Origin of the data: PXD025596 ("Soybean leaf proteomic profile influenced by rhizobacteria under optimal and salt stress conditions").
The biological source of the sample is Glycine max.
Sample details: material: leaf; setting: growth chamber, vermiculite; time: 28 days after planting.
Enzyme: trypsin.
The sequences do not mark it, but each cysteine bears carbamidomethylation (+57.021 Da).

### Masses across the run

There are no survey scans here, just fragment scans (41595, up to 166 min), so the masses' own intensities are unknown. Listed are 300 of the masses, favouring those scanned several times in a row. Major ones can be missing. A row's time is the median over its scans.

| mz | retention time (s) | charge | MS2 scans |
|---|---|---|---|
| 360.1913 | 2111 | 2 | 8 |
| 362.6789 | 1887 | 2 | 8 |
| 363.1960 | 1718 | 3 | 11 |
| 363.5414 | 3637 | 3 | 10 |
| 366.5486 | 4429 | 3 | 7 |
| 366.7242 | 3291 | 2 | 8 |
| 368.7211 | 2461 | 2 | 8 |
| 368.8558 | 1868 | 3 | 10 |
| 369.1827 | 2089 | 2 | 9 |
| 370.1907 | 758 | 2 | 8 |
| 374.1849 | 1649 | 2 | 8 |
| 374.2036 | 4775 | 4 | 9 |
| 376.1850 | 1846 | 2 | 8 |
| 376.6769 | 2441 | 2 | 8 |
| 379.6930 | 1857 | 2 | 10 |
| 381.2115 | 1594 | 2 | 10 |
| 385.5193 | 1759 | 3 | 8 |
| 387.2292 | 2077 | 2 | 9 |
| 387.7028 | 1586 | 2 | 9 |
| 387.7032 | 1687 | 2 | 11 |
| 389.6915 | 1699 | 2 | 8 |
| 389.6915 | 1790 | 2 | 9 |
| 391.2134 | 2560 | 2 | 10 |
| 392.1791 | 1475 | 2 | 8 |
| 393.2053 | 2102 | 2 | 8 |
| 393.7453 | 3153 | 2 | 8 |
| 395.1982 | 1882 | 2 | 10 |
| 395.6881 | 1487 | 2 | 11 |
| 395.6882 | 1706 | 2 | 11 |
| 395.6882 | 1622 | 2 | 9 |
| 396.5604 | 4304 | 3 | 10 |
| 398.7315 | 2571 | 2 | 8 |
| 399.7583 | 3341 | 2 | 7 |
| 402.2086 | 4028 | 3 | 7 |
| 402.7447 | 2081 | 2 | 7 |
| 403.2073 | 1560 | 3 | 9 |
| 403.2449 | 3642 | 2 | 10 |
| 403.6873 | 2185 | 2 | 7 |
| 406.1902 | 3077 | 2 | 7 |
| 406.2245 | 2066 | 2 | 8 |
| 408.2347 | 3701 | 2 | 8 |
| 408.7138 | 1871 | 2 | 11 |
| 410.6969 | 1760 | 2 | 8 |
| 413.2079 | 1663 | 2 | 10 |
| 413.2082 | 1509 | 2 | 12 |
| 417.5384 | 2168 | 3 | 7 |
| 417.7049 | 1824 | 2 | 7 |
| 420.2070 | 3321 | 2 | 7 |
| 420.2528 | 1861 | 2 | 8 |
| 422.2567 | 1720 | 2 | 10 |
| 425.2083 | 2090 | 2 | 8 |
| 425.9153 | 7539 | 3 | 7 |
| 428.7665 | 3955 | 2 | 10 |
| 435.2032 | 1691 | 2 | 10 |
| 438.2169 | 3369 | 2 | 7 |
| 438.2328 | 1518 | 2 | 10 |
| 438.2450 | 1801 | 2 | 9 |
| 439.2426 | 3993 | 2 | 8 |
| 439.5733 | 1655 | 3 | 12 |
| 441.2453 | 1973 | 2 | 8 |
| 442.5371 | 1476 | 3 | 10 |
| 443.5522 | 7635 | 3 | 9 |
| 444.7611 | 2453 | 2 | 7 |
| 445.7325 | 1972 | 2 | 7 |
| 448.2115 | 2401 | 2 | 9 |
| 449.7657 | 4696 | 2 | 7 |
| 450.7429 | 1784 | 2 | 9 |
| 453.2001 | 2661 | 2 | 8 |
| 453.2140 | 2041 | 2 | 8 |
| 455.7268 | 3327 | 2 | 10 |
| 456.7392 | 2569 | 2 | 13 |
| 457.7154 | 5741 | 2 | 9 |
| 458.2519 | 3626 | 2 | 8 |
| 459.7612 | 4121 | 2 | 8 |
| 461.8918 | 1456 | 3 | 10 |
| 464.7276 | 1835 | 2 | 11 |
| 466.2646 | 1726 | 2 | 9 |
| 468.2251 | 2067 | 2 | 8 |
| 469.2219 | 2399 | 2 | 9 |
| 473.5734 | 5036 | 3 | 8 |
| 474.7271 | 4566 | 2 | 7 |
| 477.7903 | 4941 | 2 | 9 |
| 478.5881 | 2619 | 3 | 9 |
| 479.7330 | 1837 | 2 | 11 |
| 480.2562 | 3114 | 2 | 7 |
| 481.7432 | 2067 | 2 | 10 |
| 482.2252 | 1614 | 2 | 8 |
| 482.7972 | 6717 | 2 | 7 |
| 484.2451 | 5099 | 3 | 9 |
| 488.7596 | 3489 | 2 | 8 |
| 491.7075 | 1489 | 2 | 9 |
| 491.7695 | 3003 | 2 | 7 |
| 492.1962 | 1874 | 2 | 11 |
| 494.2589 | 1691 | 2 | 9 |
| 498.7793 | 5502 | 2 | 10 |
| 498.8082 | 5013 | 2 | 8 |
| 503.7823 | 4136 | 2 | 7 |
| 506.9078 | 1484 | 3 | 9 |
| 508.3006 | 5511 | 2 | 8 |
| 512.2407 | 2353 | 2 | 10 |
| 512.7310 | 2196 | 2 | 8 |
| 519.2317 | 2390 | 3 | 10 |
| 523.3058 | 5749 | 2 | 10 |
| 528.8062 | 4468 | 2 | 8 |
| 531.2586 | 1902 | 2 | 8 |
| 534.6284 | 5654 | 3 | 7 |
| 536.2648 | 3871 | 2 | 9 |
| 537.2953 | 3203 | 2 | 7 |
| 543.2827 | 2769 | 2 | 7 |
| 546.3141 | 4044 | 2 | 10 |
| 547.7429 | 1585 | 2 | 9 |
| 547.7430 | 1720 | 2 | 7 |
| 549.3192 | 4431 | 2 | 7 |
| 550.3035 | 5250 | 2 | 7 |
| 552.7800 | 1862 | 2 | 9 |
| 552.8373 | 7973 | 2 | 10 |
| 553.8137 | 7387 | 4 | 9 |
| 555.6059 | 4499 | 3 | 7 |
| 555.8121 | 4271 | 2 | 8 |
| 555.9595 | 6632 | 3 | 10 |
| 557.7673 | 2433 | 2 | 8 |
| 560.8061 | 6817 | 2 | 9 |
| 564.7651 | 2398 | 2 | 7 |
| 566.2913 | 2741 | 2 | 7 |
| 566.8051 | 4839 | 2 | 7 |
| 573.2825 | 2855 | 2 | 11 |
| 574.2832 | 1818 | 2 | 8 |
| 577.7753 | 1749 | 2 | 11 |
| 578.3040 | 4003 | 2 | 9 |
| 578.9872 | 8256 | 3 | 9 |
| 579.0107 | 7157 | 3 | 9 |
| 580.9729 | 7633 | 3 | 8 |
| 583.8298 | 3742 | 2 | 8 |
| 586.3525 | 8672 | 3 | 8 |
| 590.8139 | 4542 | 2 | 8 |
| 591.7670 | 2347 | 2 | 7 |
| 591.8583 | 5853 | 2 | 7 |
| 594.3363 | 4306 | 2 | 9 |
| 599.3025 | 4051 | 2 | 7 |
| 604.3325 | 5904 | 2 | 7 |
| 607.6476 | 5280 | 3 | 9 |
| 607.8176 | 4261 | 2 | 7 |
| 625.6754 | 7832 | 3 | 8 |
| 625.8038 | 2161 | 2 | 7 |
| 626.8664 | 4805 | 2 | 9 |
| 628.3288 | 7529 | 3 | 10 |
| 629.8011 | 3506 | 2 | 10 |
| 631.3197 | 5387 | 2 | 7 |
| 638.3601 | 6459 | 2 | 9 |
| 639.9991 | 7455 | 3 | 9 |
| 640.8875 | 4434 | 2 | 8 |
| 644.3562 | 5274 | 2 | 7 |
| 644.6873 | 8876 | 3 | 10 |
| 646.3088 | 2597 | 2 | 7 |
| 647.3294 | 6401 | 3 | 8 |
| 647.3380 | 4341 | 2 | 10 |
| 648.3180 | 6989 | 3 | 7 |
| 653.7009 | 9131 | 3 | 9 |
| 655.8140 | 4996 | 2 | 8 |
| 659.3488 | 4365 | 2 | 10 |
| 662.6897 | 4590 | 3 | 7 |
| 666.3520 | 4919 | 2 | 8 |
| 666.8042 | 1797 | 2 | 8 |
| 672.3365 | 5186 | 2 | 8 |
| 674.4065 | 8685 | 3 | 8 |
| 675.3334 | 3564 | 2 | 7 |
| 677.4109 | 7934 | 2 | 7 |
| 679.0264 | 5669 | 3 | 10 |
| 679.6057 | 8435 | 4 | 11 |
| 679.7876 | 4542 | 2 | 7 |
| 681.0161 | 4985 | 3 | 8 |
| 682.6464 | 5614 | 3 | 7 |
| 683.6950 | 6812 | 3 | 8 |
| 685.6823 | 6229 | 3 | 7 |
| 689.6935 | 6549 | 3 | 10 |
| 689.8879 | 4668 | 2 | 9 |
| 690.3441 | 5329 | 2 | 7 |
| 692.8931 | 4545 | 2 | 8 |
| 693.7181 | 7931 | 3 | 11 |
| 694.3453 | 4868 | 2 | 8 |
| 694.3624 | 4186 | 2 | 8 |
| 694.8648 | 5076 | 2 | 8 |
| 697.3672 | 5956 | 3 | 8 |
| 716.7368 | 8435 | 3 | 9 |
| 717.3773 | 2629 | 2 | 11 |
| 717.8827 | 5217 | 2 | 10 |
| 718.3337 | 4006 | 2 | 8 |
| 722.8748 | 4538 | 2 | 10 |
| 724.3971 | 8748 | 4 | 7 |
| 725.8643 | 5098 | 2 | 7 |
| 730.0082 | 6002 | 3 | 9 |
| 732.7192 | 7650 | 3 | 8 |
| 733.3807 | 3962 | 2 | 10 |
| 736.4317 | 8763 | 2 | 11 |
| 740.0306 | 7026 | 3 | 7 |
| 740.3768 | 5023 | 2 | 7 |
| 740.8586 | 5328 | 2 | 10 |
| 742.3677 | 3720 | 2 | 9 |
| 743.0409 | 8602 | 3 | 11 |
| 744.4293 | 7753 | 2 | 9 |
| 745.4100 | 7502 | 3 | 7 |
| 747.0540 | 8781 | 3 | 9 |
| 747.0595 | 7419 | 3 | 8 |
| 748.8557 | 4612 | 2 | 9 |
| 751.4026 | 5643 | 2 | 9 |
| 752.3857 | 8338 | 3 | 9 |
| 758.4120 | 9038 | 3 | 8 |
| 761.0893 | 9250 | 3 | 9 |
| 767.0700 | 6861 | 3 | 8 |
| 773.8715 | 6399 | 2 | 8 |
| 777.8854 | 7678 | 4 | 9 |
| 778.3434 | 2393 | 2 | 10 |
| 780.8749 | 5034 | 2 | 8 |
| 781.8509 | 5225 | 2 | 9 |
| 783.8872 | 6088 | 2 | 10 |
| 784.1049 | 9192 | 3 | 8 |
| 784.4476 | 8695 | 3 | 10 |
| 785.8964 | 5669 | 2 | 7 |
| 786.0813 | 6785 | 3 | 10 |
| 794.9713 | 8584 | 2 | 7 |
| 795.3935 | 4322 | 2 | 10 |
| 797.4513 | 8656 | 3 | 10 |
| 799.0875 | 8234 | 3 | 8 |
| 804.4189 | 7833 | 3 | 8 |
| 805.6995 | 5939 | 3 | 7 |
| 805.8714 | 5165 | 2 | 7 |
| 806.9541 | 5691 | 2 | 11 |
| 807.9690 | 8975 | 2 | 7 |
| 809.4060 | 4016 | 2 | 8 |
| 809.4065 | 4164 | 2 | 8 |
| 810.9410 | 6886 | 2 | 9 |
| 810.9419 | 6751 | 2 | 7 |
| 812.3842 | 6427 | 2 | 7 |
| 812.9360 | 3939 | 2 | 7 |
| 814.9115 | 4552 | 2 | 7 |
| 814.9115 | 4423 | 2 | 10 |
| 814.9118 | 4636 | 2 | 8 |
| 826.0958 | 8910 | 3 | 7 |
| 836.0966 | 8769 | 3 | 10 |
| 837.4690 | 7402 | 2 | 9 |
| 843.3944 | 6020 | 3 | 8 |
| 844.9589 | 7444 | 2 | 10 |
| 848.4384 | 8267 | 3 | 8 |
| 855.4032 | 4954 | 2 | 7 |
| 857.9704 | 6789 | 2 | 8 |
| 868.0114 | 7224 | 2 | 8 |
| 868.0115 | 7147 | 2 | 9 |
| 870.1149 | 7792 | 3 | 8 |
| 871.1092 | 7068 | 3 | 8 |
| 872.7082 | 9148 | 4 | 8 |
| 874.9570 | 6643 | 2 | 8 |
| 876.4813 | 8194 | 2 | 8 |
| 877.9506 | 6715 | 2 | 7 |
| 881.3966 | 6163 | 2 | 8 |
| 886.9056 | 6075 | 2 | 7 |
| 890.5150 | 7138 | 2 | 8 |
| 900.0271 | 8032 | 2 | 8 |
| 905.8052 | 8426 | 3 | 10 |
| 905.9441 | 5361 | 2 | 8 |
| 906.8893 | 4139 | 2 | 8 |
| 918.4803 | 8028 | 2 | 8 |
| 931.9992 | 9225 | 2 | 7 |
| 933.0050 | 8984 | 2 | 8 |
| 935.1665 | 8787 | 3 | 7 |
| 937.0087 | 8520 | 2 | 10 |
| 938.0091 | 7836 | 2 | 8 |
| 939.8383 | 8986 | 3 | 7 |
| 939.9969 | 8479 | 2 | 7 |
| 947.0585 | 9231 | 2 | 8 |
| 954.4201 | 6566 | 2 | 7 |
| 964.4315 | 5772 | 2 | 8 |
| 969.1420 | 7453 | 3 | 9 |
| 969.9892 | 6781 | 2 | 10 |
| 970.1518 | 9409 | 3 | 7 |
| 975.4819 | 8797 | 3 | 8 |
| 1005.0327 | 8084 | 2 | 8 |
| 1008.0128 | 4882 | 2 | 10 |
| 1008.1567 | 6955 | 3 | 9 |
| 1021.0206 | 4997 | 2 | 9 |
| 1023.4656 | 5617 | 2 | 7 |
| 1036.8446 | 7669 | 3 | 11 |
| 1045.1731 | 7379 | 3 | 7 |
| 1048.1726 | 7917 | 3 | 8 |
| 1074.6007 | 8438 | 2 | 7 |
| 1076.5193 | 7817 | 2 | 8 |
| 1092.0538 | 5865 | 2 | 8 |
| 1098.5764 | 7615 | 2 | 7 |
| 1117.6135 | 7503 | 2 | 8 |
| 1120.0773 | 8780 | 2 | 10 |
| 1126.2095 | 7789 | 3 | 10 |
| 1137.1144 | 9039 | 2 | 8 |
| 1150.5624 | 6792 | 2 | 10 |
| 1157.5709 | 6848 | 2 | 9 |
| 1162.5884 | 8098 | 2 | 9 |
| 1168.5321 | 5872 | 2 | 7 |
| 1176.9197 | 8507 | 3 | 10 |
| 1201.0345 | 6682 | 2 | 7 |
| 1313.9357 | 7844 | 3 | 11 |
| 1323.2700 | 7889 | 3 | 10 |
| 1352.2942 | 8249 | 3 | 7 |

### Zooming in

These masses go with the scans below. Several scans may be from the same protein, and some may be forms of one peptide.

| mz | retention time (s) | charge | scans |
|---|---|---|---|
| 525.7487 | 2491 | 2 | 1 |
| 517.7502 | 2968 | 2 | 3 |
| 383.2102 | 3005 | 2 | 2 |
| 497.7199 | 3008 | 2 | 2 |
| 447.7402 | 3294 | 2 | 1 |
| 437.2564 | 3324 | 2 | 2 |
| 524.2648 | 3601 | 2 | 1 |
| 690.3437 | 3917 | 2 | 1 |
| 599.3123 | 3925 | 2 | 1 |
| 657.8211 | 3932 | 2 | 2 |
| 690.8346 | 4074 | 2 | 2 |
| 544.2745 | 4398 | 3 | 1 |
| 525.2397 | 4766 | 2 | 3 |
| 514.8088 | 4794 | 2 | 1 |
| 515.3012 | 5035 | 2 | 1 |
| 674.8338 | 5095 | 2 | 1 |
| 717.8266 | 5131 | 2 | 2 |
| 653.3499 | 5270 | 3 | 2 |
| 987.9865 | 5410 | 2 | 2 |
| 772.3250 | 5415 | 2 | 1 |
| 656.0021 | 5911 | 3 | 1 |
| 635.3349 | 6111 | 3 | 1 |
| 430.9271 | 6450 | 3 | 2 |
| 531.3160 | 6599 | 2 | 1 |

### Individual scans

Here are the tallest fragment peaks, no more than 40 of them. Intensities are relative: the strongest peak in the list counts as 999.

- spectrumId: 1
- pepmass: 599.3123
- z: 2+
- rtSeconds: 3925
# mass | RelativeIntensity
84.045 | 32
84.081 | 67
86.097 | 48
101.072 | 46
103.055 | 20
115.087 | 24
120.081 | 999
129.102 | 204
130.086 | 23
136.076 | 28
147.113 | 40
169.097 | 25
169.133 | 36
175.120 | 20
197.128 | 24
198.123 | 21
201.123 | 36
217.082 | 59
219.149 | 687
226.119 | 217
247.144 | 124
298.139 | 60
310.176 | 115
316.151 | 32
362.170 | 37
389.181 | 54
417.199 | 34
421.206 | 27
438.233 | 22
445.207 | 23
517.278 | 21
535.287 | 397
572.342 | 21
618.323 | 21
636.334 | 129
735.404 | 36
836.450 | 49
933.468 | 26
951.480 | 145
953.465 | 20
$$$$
Proposed peptide: FVDTVTPQYK (confidence 99%)
Protein: ATP synthase subunit d, mitochondrial (LOC100306184, C6SYC1)
Fragment annotation: 147.113 y1, 310.176 y2, 438.233 y3, 535.287 y4, 636.334 y5, 735.404 y6, 836.450 y7, 951.480 y8, 247.144 b2, 362.170 b3, 129.102 y1-H2O, 130.086 y1-NH3, 421.206 y3-NH3, 517.278 y4-H2O, 618.323 y5-H2O, 933.468 y8-H2O, 445.207 b4-H2O, 219.149 a2, 198.123 int PQ-CO, 201.123 int TV, 217.082 int DT, 226.119 int PQ, 298.139 int VDT-H2O, 316.151 int VDT, 389.181 int PQY, 417.199 int DTVT, 84.045 Q-NH3 immonium, 84.081 K-NH3 immonium, 101.072 Q immonium, 120.081 F immonium, 136.076 Y immonium

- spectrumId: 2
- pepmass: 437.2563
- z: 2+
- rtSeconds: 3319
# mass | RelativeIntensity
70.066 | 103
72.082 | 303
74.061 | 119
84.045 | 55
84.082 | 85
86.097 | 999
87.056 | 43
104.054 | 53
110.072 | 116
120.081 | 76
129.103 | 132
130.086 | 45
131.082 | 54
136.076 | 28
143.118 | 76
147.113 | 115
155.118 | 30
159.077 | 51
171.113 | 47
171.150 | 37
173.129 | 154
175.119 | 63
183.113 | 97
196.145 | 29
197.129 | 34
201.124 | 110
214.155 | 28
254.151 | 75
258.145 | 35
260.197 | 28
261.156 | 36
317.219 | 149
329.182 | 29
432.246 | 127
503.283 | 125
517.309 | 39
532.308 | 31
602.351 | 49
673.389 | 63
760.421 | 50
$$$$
Proposed peptide: LSAAAAEIK (confidence 99%)
Protein: Protein FLC EXPRESSOR (LOC100814093, I1JHG9)
Fragment annotation: 147.113 y1, 260.197 y2, 602.351 y6, 673.389 y7, 760.421 y8, 201.124 b2, 129.103 y1-H2O, 130.086 y1-NH3, 183.113 b2-H2O, 254.151 b3-H2O, 173.129 a2, 131.082 int SA-CO, 159.077 int SA, 84.045 E-H2O immonium, 84.082 K-NH3 immonium, 86.097 L/I immonium

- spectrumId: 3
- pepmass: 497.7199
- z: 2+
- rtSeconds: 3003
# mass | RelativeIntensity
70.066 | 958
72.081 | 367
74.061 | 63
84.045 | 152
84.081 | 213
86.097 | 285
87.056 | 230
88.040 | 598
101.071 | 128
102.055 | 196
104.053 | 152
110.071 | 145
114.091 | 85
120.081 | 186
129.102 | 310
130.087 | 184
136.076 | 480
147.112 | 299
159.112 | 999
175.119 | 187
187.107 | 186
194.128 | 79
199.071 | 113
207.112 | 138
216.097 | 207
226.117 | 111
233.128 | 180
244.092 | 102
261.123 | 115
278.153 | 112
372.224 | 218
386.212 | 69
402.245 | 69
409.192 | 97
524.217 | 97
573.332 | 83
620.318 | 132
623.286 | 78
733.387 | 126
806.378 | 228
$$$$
Proposed peptide: NEQVDMMK (confidence 99%)
Protein: Single-stranded DNA binding protein Ssb-like OB fold domain-containing protein (GLYMA_13G236400, I1M208)
Fragment annotation: 147.112 y1, 278.153 y2, 409.192 y3, 524.217 y4, 623.286 y5, 244.092 b2, 129.102 y1-H2O, 130.087 y1-NH3, 261.123 y2-NH3, 87.056 a1, 216.097 a2, 72.081 V immonium, 84.045 E-H2O immonium, 84.081 K-NH3 immonium, 88.040 D immonium, 101.071 Q immonium, 102.055 E immonium, 104.053 M immonium

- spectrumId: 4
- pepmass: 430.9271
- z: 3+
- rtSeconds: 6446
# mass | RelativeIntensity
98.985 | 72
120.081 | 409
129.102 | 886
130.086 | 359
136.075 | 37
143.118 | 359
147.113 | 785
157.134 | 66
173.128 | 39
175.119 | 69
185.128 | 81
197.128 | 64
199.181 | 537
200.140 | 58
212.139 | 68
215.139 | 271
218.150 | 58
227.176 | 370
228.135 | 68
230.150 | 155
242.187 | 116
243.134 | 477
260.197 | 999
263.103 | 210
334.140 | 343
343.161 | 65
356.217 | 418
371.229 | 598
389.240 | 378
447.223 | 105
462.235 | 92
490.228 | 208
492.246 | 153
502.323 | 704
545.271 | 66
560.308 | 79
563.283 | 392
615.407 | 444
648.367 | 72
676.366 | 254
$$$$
Proposed peptide: TKFDALLIELK (confidence 99%)
Protein: a variant or close relative of ATP synthase subunit d, mitochondrial (LOC100306184, C6SYC1)
Fragment annotation: 147.113 y1, 260.197 y2, 389.240 y3, 502.323 y4, 615.407 y5, 230.150 b2, 492.246 b4, 563.283 b5, 676.366 b6, 129.102 y1-H2O, 130.086 y1-NH3, 242.187 y2-H2O, 371.229 y3-H2O, 212.139 b2-H2O, 545.271 b5-H2O, 648.367 a6, 157.134 int AL-CO, 185.128 int AL, 199.181 int LL-CO, 215.139 int IE-CO, 227.176 int LL, 243.134 int IE, 263.103 int FD, 334.140 int FDA, 356.217 int LIE, 447.223 int FDAL, 462.235 int KFDA, 120.081 F immonium

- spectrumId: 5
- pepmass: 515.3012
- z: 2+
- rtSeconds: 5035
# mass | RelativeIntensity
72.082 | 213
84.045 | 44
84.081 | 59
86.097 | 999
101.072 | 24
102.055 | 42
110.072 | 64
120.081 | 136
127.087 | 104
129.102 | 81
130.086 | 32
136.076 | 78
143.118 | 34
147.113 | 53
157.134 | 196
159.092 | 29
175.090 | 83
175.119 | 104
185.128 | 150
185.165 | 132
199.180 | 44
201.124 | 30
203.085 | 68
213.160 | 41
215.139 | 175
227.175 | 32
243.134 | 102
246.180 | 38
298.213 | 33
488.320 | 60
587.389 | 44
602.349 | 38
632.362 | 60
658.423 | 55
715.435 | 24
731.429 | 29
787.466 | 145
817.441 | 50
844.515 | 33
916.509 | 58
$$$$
Proposed peptide: IEEAVSLLR (confidence 99%)
Protein: 2-hydroxyacyl-CoA lyase (LOC100778257, I1JHQ1) (or a close relative)
Fragment annotation: 175.119 y1, 488.320 y4, 587.389 y5, 658.423 y6, 787.466 y7, 916.509 y8, 243.134 b2, 215.139 a2, 199.180 int LL-CO, 201.124 int SL, 227.175 int LL, 72.082 V immonium, 84.045 E-H2O immonium, 86.097 L/I immonium, 102.055 E immonium
Probable second peptide in the scan: AILVGESIVK/2 at m/z 514.82, with 147.113 y1, 185.128 b2, 246.180 y2, 298.213 b3, 632.362 y6, 731.429 y7, 844.515 y8

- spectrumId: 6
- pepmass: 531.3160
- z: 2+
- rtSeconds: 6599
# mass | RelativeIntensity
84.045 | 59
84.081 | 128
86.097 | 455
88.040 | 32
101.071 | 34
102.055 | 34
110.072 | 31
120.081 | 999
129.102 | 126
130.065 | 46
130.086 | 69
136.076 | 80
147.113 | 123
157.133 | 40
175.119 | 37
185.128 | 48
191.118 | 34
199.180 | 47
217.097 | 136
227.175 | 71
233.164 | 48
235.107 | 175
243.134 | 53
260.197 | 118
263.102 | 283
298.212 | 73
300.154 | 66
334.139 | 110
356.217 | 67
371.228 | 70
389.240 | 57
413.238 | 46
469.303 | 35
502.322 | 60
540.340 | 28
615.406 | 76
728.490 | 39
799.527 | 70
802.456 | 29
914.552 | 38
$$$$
Relative to scan 4, the neutral mass is about 229.14 Da lighter. Recurring here: scan 4's y1, y2, y3, y4 and y5. Moved by the same mass: scan 4's b4 to 263.102 (b2 here), b5 to 334.139 (b3 here).
Proposed peptide: FDALLIELK (confidence 99%)
Protein: ATP synthase subunit d, mitochondrial (LOC100306184, C6SYC1)
Fragment annotation: 147.113 y1, 260.197 y2, 389.240 y3, 502.322 y4, 615.406 y5, 728.490 y6, 799.527 y7, 914.552 y8, 263.102 b2, 334.139 b3, 129.102 y1-H2O, 130.086 y1-NH3, 371.228 y3-H2O, 235.107 a2, 157.133 int AL-CO, 185.128 int AL, 199.180 int LL-CO, 227.175 int LL, 243.134 int IE, 298.212 int ALL, 300.154 int DAL, 356.217 int LIE, 413.238 int DALL, 469.303 int LLIE, 84.045 E-H2O immonium, 84.081 K-NH3 immonium, 86.097 L/I immonium, 88.040 D immonium, 102.055 E immonium, 120.081 F immonium

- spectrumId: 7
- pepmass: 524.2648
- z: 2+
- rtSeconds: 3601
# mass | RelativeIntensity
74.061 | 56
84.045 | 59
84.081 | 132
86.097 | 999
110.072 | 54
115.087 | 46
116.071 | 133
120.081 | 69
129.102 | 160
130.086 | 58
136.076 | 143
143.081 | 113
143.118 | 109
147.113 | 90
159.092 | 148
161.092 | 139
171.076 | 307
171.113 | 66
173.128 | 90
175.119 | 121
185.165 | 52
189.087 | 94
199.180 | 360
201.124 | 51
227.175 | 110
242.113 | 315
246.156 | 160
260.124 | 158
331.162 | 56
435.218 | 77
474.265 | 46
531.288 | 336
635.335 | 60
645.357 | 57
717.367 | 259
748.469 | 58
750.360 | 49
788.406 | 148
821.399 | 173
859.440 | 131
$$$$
Proposed peptide: STAAWGVEAR (confidence 99%)
Protein: Asparagine synthetase [glutamine-hydrolyzing] (sas3, Q14SM9)
Fragment annotation: 175.119 y1, 246.156 y2, 474.265 y4, 531.288 y5, 717.367 y6, 788.406 y7, 859.440 y8, 189.087 b2, 260.124 b3, 331.162 b4, 171.076 b2-H2O, 242.113 b3-H2O, 161.092 a2, 115.087 int AA-CO, 143.081 int AA, 74.061 T immonium, 84.045 E-H2O immonium, 159.092 W immonium

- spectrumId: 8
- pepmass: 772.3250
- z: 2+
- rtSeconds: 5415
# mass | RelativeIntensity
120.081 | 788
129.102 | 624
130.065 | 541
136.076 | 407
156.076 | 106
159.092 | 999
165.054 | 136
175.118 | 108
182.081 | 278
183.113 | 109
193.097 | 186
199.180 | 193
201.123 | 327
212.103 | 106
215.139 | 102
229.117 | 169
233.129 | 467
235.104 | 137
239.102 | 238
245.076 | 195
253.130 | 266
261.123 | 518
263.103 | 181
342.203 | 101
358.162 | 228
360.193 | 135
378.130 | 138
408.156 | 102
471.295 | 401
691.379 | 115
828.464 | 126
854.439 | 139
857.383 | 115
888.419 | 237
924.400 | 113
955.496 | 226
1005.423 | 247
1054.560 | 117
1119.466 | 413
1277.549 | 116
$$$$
Proposed peptide: FDDEIRNDNWGY (confidence 99%)
Protein: ATP synthase subunit d, mitochondrial (LOC100306184, C6SYC1)
Fragment annotation: 182.081 y1, 239.102 y2, 924.400 y7, 263.103 b2, 378.130 b3, 1005.423 b8, 1119.466 b9, 235.104 a2, 358.162 int DEI, 120.081 F immonium, 136.076 Y immonium, 159.092 W immonium
Probable second peptide in the scan: VEPYVTYGYPNLK/2 at m/z 771.89, with 229.117 b2, 471.295 y4, 691.379 y6, 854.439 y7, 1054.560 y9

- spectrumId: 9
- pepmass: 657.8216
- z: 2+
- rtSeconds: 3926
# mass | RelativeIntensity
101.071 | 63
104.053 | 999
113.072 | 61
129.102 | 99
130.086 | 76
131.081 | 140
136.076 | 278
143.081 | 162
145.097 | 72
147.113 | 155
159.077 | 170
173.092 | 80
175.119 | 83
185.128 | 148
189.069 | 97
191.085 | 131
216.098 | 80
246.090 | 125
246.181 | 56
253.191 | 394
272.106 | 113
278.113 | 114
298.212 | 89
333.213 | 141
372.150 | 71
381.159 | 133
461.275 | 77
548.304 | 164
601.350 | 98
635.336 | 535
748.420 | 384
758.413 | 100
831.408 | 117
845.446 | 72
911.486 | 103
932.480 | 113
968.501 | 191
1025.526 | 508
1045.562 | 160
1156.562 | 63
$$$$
Proposed peptide: ASMGGYISSQSVK (confidence 99%)
Protein: Proteasome subunit beta (LOC100778498, I1JXI9)
Fragment annotation: 147.113 y1, 246.181 y2, 333.213 y3, 461.275 y4, 548.304 y5, 635.336 y6, 748.420 y7, 911.486 y8, 968.501 y9, 1025.526 y10, 1156.562 y11, 159.077 b2, 129.102 y1-H2O, 130.086 y1-NH3, 272.106 b3-H2O, 131.081 a2, 189.069 int MG, 216.098 int SQ, 246.090 int MGG, 278.113 int GGY, 101.071 Q immonium, 104.053 M immonium, 136.076 Y immonium

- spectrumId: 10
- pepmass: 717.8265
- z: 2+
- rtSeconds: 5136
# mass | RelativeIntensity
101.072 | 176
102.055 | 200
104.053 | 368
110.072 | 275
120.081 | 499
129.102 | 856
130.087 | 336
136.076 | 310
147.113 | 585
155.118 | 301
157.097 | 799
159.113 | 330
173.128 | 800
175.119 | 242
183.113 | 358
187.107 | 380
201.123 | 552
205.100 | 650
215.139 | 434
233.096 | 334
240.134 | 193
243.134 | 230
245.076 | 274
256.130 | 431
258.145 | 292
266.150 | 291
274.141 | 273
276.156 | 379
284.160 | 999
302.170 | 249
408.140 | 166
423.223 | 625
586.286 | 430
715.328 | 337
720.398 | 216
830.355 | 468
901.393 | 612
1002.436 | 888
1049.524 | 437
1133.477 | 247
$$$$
Proposed peptide: LSTMTADEYFEK (confidence 99%)
Protein: ATP synthase subunit d, mitochondrial (LOC100306184, C6SYC1)
Fragment annotation: 147.113 y1, 276.156 y2, 423.223 y3, 586.286 y4, 715.328 y5, 830.355 y6, 901.393 y7, 1002.436 y8, 1133.477 y9, 201.123 b2, 302.170 b3, 129.102 y1-H2O, 130.087 y1-NH3, 258.145 y2-H2O, 183.113 b2-H2O, 284.160 b3-H2O, 173.128 a2, 205.100 int TM-CO, 233.096 int TM, 245.076 int DE, 408.140 int DEY, 102.055 E immonium, 104.053 M immonium, 120.081 F immonium, 136.076 Y immonium

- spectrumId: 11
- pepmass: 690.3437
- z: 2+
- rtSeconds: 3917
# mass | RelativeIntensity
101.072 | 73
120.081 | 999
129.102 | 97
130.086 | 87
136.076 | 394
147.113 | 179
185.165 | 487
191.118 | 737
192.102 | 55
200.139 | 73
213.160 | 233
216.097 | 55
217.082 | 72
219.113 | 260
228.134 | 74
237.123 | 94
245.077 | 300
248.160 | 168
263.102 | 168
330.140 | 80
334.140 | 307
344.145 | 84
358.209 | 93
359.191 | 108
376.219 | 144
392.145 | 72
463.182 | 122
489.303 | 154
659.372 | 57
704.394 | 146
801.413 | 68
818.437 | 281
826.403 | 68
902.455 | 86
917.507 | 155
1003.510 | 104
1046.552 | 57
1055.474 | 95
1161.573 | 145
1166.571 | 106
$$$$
Proposed peptide: AFDEVNSQLQTK (confidence 99%)
Protein: ATP synthase subunit d, mitochondrial (LOC100306184, C6SYC1)
Fragment annotation: 147.113 y1, 248.160 y2, 376.219 y3, 489.303 y4, 704.394 y6, 818.437 y7, 917.507 y8, 1046.552 y9, 1161.573 y10, 219.113 b2, 334.140 b3, 463.182 b4, 129.102 y1-H2O, 130.086 y1-NH3, 358.209 y3-H2O, 359.191 y3-NH3, 801.413 y7-NH3, 191.118 a2, 216.097 int SQ, 217.082 int DE-CO, 245.077 int DE, 263.102 int FD, 330.140 int NSQ, 344.145 int DEV, 392.145 int FDE, 101.072 Q immonium, 120.081 F immonium
Probable second peptide in the scan: LVYTNENGEIVK/2 at m/z 689.86, with 213.160 b2, 659.372 y6, 902.455 y8, 1003.510 y9, 1166.571 y10

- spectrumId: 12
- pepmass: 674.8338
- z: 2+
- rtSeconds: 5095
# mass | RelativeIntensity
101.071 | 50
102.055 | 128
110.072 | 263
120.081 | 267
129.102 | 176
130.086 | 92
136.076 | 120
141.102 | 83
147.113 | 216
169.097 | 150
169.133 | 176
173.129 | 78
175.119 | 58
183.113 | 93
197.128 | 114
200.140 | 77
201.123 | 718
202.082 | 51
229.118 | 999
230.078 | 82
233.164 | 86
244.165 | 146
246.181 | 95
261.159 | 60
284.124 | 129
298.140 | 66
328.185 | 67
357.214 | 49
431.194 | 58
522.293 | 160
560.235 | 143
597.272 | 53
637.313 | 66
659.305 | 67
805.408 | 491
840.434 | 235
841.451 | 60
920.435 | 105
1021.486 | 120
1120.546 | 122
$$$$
Proposed peptide: VEVTDPADFEVK (confidence 99%)
Protein: Single-stranded DNA binding protein Ssb-like OB fold domain-containing protein (GLYMA_13G236400, I1M208)
Fragment annotation: 147.113 y1, 246.181 y2, 522.293 y4, 637.313 y5, 805.408 y7, 920.435 y8, 1021.486 y9, 1120.546 y10, 229.118 b2, 328.185 b3, 129.102 y1-H2O, 130.086 y1-NH3, 357.214 y3-H2O, 201.123 a2, 141.102 int PA-CO, 169.097 int PA, 284.124 int DPA, 431.194 int PADF, 560.235 int PADFE, 659.305 int PADFEV, 102.055 E immonium, 120.081 F immonium

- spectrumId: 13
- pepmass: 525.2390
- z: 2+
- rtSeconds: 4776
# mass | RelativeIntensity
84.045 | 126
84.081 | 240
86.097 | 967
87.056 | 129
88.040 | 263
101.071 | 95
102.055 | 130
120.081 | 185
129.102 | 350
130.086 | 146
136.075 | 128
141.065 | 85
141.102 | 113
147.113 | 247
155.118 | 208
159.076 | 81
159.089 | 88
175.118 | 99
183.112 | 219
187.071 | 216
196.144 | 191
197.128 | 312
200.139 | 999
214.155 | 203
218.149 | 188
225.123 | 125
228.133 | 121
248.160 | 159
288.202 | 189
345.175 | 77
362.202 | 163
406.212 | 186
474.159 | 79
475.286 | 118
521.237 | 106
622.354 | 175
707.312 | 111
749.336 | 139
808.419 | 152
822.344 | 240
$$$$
Proposed peptide: NIDWDGMAK (confidence 99%)
Protein: ATP synthase subunit d, mitochondrial (LOC100306184, C6SYC1)
Fragment annotation: 147.113 y1, 218.149 y2, 406.212 y4, 521.237 y5, 707.312 y6, 822.344 y7, 228.133 b2, 129.102 y1-H2O, 130.086 y1-NH3, 87.056 a1, 200.139 a2, 474.159 int DWDG, 84.081 K-NH3 immonium, 86.097 L/I immonium, 88.040 D immonium, 159.089 W immonium

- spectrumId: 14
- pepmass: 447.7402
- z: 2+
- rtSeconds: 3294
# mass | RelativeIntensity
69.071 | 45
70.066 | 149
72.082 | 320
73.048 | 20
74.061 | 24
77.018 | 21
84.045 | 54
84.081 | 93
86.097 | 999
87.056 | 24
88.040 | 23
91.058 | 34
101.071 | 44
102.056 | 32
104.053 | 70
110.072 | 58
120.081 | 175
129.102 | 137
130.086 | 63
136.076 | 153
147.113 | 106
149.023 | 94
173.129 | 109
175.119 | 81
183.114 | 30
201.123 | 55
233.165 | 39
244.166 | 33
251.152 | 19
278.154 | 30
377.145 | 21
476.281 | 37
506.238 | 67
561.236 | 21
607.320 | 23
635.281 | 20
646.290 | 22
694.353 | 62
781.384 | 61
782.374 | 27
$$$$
Proposed peptide: ISSMTSIR (confidence 35%); alternatively LSSMTSLR (confidence 30%); alternatively LSSMTSIR (confidence 30%)
The sequence fits with Ile and with Leu.
Protein: isoleucine--tRNA ligase (LOC100783252, I1MRI5)
Fragment annotation (first sequence): 175.119 y1, 476.281 y4, 607.320 y5, 694.353 y6, 781.384 y7, 201.123 b2, 183.114 b2-H2O, 173.129 a2, 74.061 T immonium, 86.097 L/I immonium, 104.053 M immonium

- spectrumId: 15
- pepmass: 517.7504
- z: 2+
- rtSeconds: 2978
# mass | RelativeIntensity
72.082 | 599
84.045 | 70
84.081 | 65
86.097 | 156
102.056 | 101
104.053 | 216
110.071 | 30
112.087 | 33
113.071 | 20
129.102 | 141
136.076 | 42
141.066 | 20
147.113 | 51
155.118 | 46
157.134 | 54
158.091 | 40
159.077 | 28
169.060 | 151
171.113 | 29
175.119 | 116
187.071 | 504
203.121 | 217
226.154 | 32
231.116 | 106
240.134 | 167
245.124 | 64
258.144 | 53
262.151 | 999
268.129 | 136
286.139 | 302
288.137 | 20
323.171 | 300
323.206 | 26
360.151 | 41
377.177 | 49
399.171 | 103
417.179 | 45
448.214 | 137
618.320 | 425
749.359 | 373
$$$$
Proposed peptide: EGVMVAADSR (confidence 99%)
Protein: Proteasome subunit beta (LOC100778498, I1JXI9)
Fragment annotation: 175.119 y1, 262.151 y2, 377.177 y3, 448.214 y4, 618.320 y6, 749.359 y7, 187.071 b2, 286.139 b3, 417.179 b4, 158.091 y1-NH3, 245.124 y2-NH3, 360.151 y3-NH3, 169.060 b2-H2O, 268.129 b3-H2O, 399.171 b4-H2O, 102.056 a1, 159.077 a2, 258.144 a3, 171.113 int VA, 203.121 int VM-CO, 231.116 int VM, 288.137 int GVM, 72.082 V immonium, 84.045 E-H2O immonium, 104.053 M immonium, 112.087 R-NH3 immonium

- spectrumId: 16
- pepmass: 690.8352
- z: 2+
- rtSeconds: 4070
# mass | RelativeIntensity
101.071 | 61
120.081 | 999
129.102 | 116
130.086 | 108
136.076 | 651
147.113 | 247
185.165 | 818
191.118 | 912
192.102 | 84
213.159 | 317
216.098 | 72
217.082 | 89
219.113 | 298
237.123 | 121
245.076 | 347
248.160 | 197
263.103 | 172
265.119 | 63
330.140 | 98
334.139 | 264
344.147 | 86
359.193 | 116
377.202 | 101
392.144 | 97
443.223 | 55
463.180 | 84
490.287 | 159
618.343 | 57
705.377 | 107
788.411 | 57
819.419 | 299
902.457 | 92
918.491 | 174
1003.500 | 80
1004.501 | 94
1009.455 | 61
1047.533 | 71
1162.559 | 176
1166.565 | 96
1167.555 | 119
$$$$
Proposed peptide: AFDEVNSQLETK (confidence 99%)
Protein: ATP synthase subunit d, mitochondrial (LOC100306184, C6SYC1) (or a close relative)
Fragment annotation: 147.113 y1, 248.160 y2, 377.202 y3, 490.287 y4, 618.343 y5, 705.377 y6, 819.419 y7, 918.491 y8, 1047.533 y9, 1162.559 y10, 219.113 b2, 334.139 b3, 463.180 b4, 129.102 y1-H2O, 130.086 y1-NH3, 359.193 y3-H2O, 191.118 a2, 216.098 int SQ, 217.082 int DE-CO, 245.076 int DE, 263.103 int FD, 330.140 int NSQ, 344.147 int DEV, 392.144 int FDE, 443.223 int NSQL, 101.071 Q immonium, 120.081 F immonium
Probable second peptide in the scan: LVYTNENGEIVK/2 at m/z 689.86, with 213.159 b2, 788.411 y7, 902.457 y8, 1003.500 y9, 1166.565 y10

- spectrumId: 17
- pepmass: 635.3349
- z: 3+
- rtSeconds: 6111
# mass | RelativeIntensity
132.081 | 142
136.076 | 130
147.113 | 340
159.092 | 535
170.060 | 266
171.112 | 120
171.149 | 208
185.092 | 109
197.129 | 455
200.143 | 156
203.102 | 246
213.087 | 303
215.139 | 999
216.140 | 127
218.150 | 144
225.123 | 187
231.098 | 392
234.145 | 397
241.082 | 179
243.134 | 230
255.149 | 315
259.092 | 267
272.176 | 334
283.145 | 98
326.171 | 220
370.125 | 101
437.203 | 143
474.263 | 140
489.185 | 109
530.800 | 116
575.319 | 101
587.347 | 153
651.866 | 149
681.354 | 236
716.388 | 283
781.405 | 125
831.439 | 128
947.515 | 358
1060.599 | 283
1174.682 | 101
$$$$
Proposed peptide: ELTEEELITLRDEVSK (confidence 99%)
Protein: 30S ribosomal protein S13, chloroplastic (LOC100500355, C6T1G9)
Fragment annotation: 147.113 y1, 234.145 y2, 947.515 y8, 474.263 y8++, 1060.599 y9, 530.800 y9++, 587.347 y10++, 651.866 y11++, 716.388 y12++, 831.439 y14++, 243.134 b2, 225.123 b2-H2O, 326.171 b3-H2O, 215.139 a2, 203.102 int TE-CO, 213.087 int TE-H2O, 231.098 int TE, 241.082 int EE-H2O, 259.092 int EE, 489.185 int TEEE

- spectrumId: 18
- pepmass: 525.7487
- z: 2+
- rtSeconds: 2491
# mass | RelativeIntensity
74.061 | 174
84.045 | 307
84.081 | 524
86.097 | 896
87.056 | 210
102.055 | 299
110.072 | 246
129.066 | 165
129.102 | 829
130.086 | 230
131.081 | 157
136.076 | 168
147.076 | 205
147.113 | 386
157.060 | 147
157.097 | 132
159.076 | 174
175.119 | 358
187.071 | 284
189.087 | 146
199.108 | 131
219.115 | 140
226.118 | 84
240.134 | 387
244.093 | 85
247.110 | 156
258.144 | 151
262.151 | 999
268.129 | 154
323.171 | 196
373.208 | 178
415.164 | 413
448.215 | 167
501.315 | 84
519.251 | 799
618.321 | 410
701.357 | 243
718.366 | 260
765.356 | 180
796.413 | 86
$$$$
Relative to scan 15, the neutral mass is about 16.00 Da heavier. Recurring here: that scan's b2, y1, y2, y4 and y6. Moved by the same mass: scan 15's y7 to 765.356.
Proposed peptide: EGVM(+15.99)VAADSR (confidence 99%)
Protein: Proteasome subunit beta (LOC100778498, I1JXI9)
Fragment annotation: 175.119 y1, 262.151 y2, 448.215 y4, 519.251 y5, 618.321 y6, 765.356 y7, 187.071 b2, 701.357 y7-CH4SO, 268.129 b3-H2O, 415.164 b4-H2O, 102.055 a1, 159.076 a2, 258.144 a3, 84.045 E-H2O immonium

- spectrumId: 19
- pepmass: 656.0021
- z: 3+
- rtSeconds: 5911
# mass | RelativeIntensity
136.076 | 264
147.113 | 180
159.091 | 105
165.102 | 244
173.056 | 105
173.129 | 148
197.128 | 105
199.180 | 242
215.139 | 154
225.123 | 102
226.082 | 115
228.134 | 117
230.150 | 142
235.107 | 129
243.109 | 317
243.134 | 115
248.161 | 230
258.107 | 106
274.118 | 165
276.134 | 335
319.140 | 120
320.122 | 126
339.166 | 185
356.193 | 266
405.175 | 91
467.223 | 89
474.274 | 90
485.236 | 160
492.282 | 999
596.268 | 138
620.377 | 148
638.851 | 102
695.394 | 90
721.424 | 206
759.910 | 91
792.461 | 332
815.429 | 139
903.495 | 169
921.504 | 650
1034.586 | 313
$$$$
Proposed peptide: GDFQELNQIEATKPFTK (confidence 99%)
Protein: 2-hydroxyacyl-CoA lyase (LOC100778257, I1JHQ1)
Fragment annotation: 147.113 y1, 248.161 y2, 492.282 y4, 620.377 y5, 721.424 y6, 792.461 y7, 921.504 y8, 1034.586 y9, 638.851 y11++, 695.394 y12++, 759.910 y13++, 173.056 b2, 320.122 b3, 230.150 y2-H2O, 474.274 y4-H2O, 903.495 y8-H2O, 815.429 y14-NH3++, 215.139 int EL-CO, 225.123 int EL-H2O, 228.134 int LN, 243.109 int NQ, 243.134 int EL, 258.107 int QE, 276.134 int FQ, 356.193 int LNQ, 405.175 int FQE, 485.236 int QELN

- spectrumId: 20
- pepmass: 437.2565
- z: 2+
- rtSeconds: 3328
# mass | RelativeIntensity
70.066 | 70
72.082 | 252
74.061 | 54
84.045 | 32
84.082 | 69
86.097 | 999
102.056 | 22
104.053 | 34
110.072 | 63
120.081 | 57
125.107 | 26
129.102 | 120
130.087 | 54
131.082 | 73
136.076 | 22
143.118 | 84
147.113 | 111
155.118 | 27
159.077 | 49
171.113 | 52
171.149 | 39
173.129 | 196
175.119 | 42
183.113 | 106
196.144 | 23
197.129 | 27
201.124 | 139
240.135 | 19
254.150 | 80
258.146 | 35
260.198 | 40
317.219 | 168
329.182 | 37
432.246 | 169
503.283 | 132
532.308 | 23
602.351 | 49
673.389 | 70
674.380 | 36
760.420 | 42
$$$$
The same precursor as scan 2 and at about the same time. The peaks in common include that scan's b2, y1, y2, y6, y7 and y8.
Proposed peptide: LSAAAAEIK (confidence 99%)
Protein: Protein FLC EXPRESSOR (LOC100814093, I1JHG9)
Fragment annotation: 147.113 y1, 260.198 y2, 602.351 y6, 673.389 y7, 760.420 y8, 201.124 b2, 129.102 y1-H2O, 130.087 y1-NH3, 183.113 b2-H2O, 254.150 b3-H2O, 173.129 a2, 131.082 int SA-CO, 159.077 int SA, 84.045 E-H2O immonium, 84.082 K-NH3 immonium, 86.097 L/I immonium, 102.056 E immonium

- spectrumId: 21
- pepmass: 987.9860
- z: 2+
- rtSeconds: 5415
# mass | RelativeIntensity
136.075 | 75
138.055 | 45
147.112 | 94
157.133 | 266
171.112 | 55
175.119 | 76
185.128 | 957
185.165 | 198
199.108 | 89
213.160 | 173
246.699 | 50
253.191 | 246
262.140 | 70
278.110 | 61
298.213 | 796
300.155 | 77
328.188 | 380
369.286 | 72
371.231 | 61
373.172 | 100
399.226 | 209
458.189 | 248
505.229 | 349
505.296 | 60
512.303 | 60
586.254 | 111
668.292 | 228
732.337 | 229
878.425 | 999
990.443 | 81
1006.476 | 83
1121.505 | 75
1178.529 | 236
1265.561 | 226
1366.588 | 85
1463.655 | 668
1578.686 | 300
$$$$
Proposed peptide: LAIVDPTSGDQPLYNEDK (confidence 99%)
Protein: Asparagine synthetase [glutamine-hydrolyzing] (sas3, Q14SM9)
Fragment annotation: 147.112 y1, 262.140 y2, 505.229 y4, 668.292 y5, 878.425 y7, 1006.476 y8, 1121.505 y9, 1178.529 y10, 1265.561 y11, 1366.588 y12, 1463.655 y13, 732.337 y13++, 1578.686 y14, 185.128 b2, 298.213 b3, 512.303 b5, 373.172 y3-H2O, 157.133 a2, 171.112 int PT-CO, 185.165 int IV-CO, 199.108 int PT, 213.160 int IV, 278.110 int YN, 328.188 int IVD, 399.226 int AIVD, 458.189 int PTSGD, 136.075 Y immonium

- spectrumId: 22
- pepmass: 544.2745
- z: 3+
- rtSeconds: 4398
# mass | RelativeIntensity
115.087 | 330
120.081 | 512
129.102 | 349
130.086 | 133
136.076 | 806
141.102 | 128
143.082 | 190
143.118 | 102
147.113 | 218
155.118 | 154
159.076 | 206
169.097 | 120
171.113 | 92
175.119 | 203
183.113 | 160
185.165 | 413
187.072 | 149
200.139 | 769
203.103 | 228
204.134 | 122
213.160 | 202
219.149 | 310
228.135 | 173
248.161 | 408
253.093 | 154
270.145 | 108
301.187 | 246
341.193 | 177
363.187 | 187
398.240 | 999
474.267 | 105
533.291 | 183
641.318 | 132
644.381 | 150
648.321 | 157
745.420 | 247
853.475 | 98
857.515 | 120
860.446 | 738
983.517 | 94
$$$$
Proposed peptide: AALGIHDAAYDAVDTK (confidence 90%)
Protein: Asparagine synthetase [glutamine-hydrolyzing] (sas3, Q14SM9)
Fragment annotation: 147.113 y1, 248.161 y2, 363.187 y3, 533.291 y5, 648.321 y6, 143.082 b2, 129.102 y1-H2O, 130.086 y1-NH3, 115.087 a2, 136.076 Y immonium

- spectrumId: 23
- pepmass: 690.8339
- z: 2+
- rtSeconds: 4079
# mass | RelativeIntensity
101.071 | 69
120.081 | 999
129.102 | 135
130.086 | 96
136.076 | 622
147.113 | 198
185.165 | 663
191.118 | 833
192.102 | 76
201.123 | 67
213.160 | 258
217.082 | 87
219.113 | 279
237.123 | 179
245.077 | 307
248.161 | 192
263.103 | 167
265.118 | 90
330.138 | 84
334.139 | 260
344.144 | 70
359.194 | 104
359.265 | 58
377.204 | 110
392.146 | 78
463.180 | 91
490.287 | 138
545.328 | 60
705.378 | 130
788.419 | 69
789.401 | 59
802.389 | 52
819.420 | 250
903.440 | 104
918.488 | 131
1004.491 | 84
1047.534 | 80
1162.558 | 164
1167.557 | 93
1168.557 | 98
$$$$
Same precursor as scan 16 and at about the same time. Shared peaks include that scan's y2, y3, y4, y6, y7, y8, y9 and y10.
Proposed peptide: AFDEVNSQLETK (confidence 99%)
Protein: ATP synthase subunit d, mitochondrial (LOC100306184, C6SYC1) (or a close relative)
Fragment annotation: 147.113 y1, 248.161 y2, 377.204 y3, 490.287 y4, 705.378 y6, 819.420 y7, 918.488 y8, 1047.534 y9, 1162.558 y10, 219.113 b2, 334.139 b3, 463.180 b4, 129.102 y1-H2O, 130.086 y1-NH3, 359.194 y3-H2O, 802.389 y7-NH3, 191.118 a2, 217.082 int DE-CO, 245.077 int DE, 263.103 int FD, 330.138 int NSQ, 344.144 int DEV, 392.146 int FDE, 101.071 Q immonium, 120.081 F immonium

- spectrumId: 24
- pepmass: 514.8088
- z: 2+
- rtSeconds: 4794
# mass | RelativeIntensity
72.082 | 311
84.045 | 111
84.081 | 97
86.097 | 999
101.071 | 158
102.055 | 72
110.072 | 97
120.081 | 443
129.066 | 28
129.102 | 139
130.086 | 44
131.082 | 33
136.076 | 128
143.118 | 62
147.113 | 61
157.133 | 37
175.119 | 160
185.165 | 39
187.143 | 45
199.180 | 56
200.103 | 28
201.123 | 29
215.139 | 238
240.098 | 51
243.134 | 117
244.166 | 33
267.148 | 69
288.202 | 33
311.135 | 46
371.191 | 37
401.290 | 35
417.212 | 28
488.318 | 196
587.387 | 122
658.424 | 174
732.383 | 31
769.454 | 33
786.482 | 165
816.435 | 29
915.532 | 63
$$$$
Proposed peptide: IEQAVSLLR (confidence 99%)
Protein: 2-hydroxyacyl-CoA lyase (LOC100778257, I1JHQ1)
Fragment annotation: 175.119 y1, 288.202 y2, 401.290 y3, 488.318 y4, 587.387 y5, 658.424 y6, 786.482 y7, 915.532 y8, 243.134 b2, 371.191 b3, 769.454 y7-NH3, 215.139 a2, 200.103 int QA, 201.123 int SL, 72.082 V immonium, 84.045 E-H2O immonium, 86.097 L/I immonium, 101.071 Q immonium, 102.055 E immonium

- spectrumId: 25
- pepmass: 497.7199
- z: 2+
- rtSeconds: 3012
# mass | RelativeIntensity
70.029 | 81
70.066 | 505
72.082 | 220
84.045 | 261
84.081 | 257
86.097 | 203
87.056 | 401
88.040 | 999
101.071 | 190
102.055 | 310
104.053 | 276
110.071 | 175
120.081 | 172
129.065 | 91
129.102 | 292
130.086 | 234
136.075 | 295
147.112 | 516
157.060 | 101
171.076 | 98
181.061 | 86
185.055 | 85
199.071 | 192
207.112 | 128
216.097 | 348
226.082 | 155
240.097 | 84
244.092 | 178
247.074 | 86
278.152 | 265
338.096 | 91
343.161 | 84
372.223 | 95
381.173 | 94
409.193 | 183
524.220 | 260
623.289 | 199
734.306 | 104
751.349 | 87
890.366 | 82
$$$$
Same precursor as scan 3 and at about the same time. The peaks in common include scan 3's b2, y1, y2, y3, y4 and y5.
Proposed peptide: NEQVDMMK (confidence 99%)
Protein: Single-stranded DNA binding protein Ssb-like OB fold domain-containing protein (GLYMA_13G236400, I1M208)
Fragment annotation: 147.112 y1, 278.152 y2, 409.193 y3, 524.220 y4, 623.289 y5, 751.349 y6, 244.092 b2, 129.102 y1-H2O, 130.086 y1-NH3, 226.082 b2-H2O, 87.056 a1, 216.097 a2, 343.161 int QVD, 72.082 V immonium, 84.045 E-H2O immonium, 84.081 K-NH3 immonium, 88.040 D immonium, 101.071 Q immonium, 102.055 E immonium, 104.053 M immonium

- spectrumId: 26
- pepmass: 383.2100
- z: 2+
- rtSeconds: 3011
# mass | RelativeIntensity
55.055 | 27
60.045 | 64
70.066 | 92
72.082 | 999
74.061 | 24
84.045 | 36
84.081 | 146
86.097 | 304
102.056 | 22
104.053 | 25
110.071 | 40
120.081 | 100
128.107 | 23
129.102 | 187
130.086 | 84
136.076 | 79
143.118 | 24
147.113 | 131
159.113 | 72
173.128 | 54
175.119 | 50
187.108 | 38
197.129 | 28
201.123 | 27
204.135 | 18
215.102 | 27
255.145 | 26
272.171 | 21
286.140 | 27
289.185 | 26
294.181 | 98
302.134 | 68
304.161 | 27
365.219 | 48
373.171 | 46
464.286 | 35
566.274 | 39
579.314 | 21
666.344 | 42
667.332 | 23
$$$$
Proposed peptide: VSDVAFK (confidence 99%)
Protein: ATP synthase subunit d, mitochondrial (LOC100306184, C6SYC1)
Fragment annotation: 147.113 y1, 294.181 y2, 365.219 y3, 464.286 y4, 579.314 y5, 666.344 y6, 187.108 b2, 302.134 b3, 129.102 y1-H2O, 130.086 y1-NH3, 159.113 a2, 215.102 int DV, 286.140 int DVA, 373.171 int SDVA, 60.045 S immonium, 72.082 V immonium, 84.081 K-NH3 immonium, 120.081 F immonium

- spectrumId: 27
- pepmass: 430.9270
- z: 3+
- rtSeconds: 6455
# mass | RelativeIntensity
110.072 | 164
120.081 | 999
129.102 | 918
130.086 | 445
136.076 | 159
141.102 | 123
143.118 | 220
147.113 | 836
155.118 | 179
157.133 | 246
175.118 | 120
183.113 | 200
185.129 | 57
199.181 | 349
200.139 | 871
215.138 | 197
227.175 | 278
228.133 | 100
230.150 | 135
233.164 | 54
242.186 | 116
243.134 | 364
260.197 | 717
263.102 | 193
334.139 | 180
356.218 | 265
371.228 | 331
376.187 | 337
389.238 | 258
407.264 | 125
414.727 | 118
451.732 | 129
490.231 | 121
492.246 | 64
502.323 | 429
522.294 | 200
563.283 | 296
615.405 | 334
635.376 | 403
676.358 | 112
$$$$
The same precursor as scan 4 and at about the same time. Recurring here: that scan's b2, b4, b5, y1, y2, y3, y4 and y5.
Proposed peptide: TKFDALLIELK (confidence 99%)
Protein: a variant or close relative of ATP synthase subunit d, mitochondrial (LOC100306184, C6SYC1)
Fragment annotation: 147.113 y1, 260.197 y2, 389.238 y3, 502.323 y4, 615.405 y5, 230.150 b2, 492.246 b4, 563.283 b5, 129.102 y1-H2O, 130.086 y1-NH3, 242.186 y2-H2O, 371.228 y3-H2O, 157.133 int AL-CO, 185.129 int AL, 199.181 int LL-CO, 215.138 int IE-CO, 227.175 int LL, 243.134 int IE, 263.102 int FD, 334.139 int FDA, 356.218 int LIE, 120.081 F immonium

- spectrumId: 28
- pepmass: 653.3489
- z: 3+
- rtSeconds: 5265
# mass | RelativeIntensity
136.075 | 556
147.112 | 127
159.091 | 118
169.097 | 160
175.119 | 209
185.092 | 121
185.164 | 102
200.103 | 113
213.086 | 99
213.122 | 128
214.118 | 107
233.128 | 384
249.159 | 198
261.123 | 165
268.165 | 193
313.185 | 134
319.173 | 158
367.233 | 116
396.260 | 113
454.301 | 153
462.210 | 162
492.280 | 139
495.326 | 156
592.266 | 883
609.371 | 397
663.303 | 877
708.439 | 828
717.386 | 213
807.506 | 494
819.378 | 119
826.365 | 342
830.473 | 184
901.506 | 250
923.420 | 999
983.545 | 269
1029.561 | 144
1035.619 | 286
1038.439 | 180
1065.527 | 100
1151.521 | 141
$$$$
Proposed peptide: KPAVVNVVIDPYAGSESGR (confidence 99%)
Protein: 2-hydroxyacyl-CoA lyase (LOC100778257, I1JHQ1)
Fragment annotation: 175.119 y1, 319.173 y3, 592.266 y6, 663.303 y7, 826.365 y8, 923.420 y9, 462.210 y9++, 1038.439 y10, 1151.521 y11, 396.260 b4, 495.326 b5, 609.371 b6, 708.439 b7, 807.506 b8, 1035.619 b10, 169.097 int PA, 185.092 int DP-CO, 213.086 int DP, 214.118 int VN, 233.128 int PY-CO, 261.123 int PY, 268.165 int PAV, 313.185 int VVN, 367.233 int PAVV, 136.075 Y immonium

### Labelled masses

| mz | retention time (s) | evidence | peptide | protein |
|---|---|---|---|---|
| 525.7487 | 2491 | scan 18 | EGVM(+15.99)VAADSR | Proteasome subunit beta (I1JXI9) |
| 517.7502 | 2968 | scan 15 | EGVMVAADSR | Proteasome subunit beta (I1JXI9) |
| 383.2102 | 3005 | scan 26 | VSDVAFK | ATP synthase subunit d, mitochondrial (C6SYC1) |
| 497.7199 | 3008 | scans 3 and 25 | NEQVDMMK | Single-stranded DNA binding protein Ssb-like OB fold domain-containing protein (I1M208) |
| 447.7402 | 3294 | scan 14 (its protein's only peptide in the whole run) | ISSMTSIR (I or L uncertain) | isoleucine--tRNA ligase (I1MRI5) (rests on one peptide) |
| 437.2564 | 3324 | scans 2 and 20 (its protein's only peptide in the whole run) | LSAAAAEIK | Protein FLC EXPRESSOR (I1JHG9) (rests on one peptide) |
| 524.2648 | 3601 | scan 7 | STAAWGVEAR | sas3 |
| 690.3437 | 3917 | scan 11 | AFDEVNSQLQTK | ATP synthase subunit d, mitochondrial (C6SYC1) |
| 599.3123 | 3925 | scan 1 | FVDTVTPQYK | ATP synthase subunit d, mitochondrial (C6SYC1) |
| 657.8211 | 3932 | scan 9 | ASMGGYISSQSVK | Proteasome subunit beta (I1JXI9) |
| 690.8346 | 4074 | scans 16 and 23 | AFDEVNSQLETK | ATP synthase subunit d, mitochondrial (C6SYC1) (or a close relative) |
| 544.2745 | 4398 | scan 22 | AALGIHDAAYDAVDTK | sas3 |
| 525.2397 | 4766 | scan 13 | NIDWDGMAK | ATP synthase subunit d, mitochondrial (C6SYC1) |
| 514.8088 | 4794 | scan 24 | IEQAVSLLR | 2-hydroxyacyl-CoA lyase (I1JHQ1) |
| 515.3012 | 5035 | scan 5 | IEEAVSLLR | 2-hydroxyacyl-CoA lyase (I1JHQ1) (or a close relative) |
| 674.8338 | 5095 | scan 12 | VEVTDPADFEVK | Single-stranded DNA binding protein Ssb-like OB fold domain-containing protein (I1M208) |
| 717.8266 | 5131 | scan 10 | LSTMTADEYFEK | ATP synthase subunit d, mitochondrial (C6SYC1) |
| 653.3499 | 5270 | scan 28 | KPAVVNVVIDPYAGSESGR | 2-hydroxyacyl-CoA lyase (I1JHQ1) |
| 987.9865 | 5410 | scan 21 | LAIVDPTSGDQPLYNEDK | sas3 |
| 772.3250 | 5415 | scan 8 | FDDEIRNDNWGY | ATP synthase subunit d, mitochondrial (C6SYC1) |
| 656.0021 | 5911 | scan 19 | GDFQELNQIEATKPFTK | 2-hydroxyacyl-CoA lyase (I1JHQ1) |
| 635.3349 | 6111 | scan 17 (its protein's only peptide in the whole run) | ELTEEELITLRDEVSK | 30S ribosomal protein S13, chloroplastic (C6T1G9) (rests on one peptide) |
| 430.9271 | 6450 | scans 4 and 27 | TKFDALLIELK | a variant or close relative of ATP synthase subunit d, mitochondrial (C6SYC1) |
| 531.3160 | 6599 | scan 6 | FDALLIELK | ATP synthase subunit d, mitochondrial (C6SYC1) |

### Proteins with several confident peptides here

- Scans 1, 4, 6, 8, 10, 11, 13, 16, 23, 26 and 27: 9 peptides of ATP synthase subunit d, mitochondrial (LOC100306184, C6SYC1) or of its close relatives.
- Scans 3, 12 and 25: 2 peptides of Single-stranded DNA binding protein Ssb-like OB fold domain-containing protein (GLYMA_13G236400, I1M208). These scans cover residues 81-88 and 117-128 of its 146 residues.
- Scans 5, 19, 24 and 28: 4 peptides of 2-hydroxyacyl-CoA lyase (LOC100778257, I1JHQ1). These scans cover residues 109-125, 200-208 and 543-561 of its 566 residues. 1 of the peptides could also come from a close relative.
- Scans 7, 21 and 22: 3 peptides of Asparagine synthetase [glutamine-hydrolyzing] (sas3, Q14SM9). These scans cover residues 51-68, 386-395 and 545-560 of its 569 residues.
- Scans 9, 15 and 18: 2 peptides of Proteasome subunit beta (LOC100778498, I1JXI9). These scans cover residues 65-87 of its 272 residues.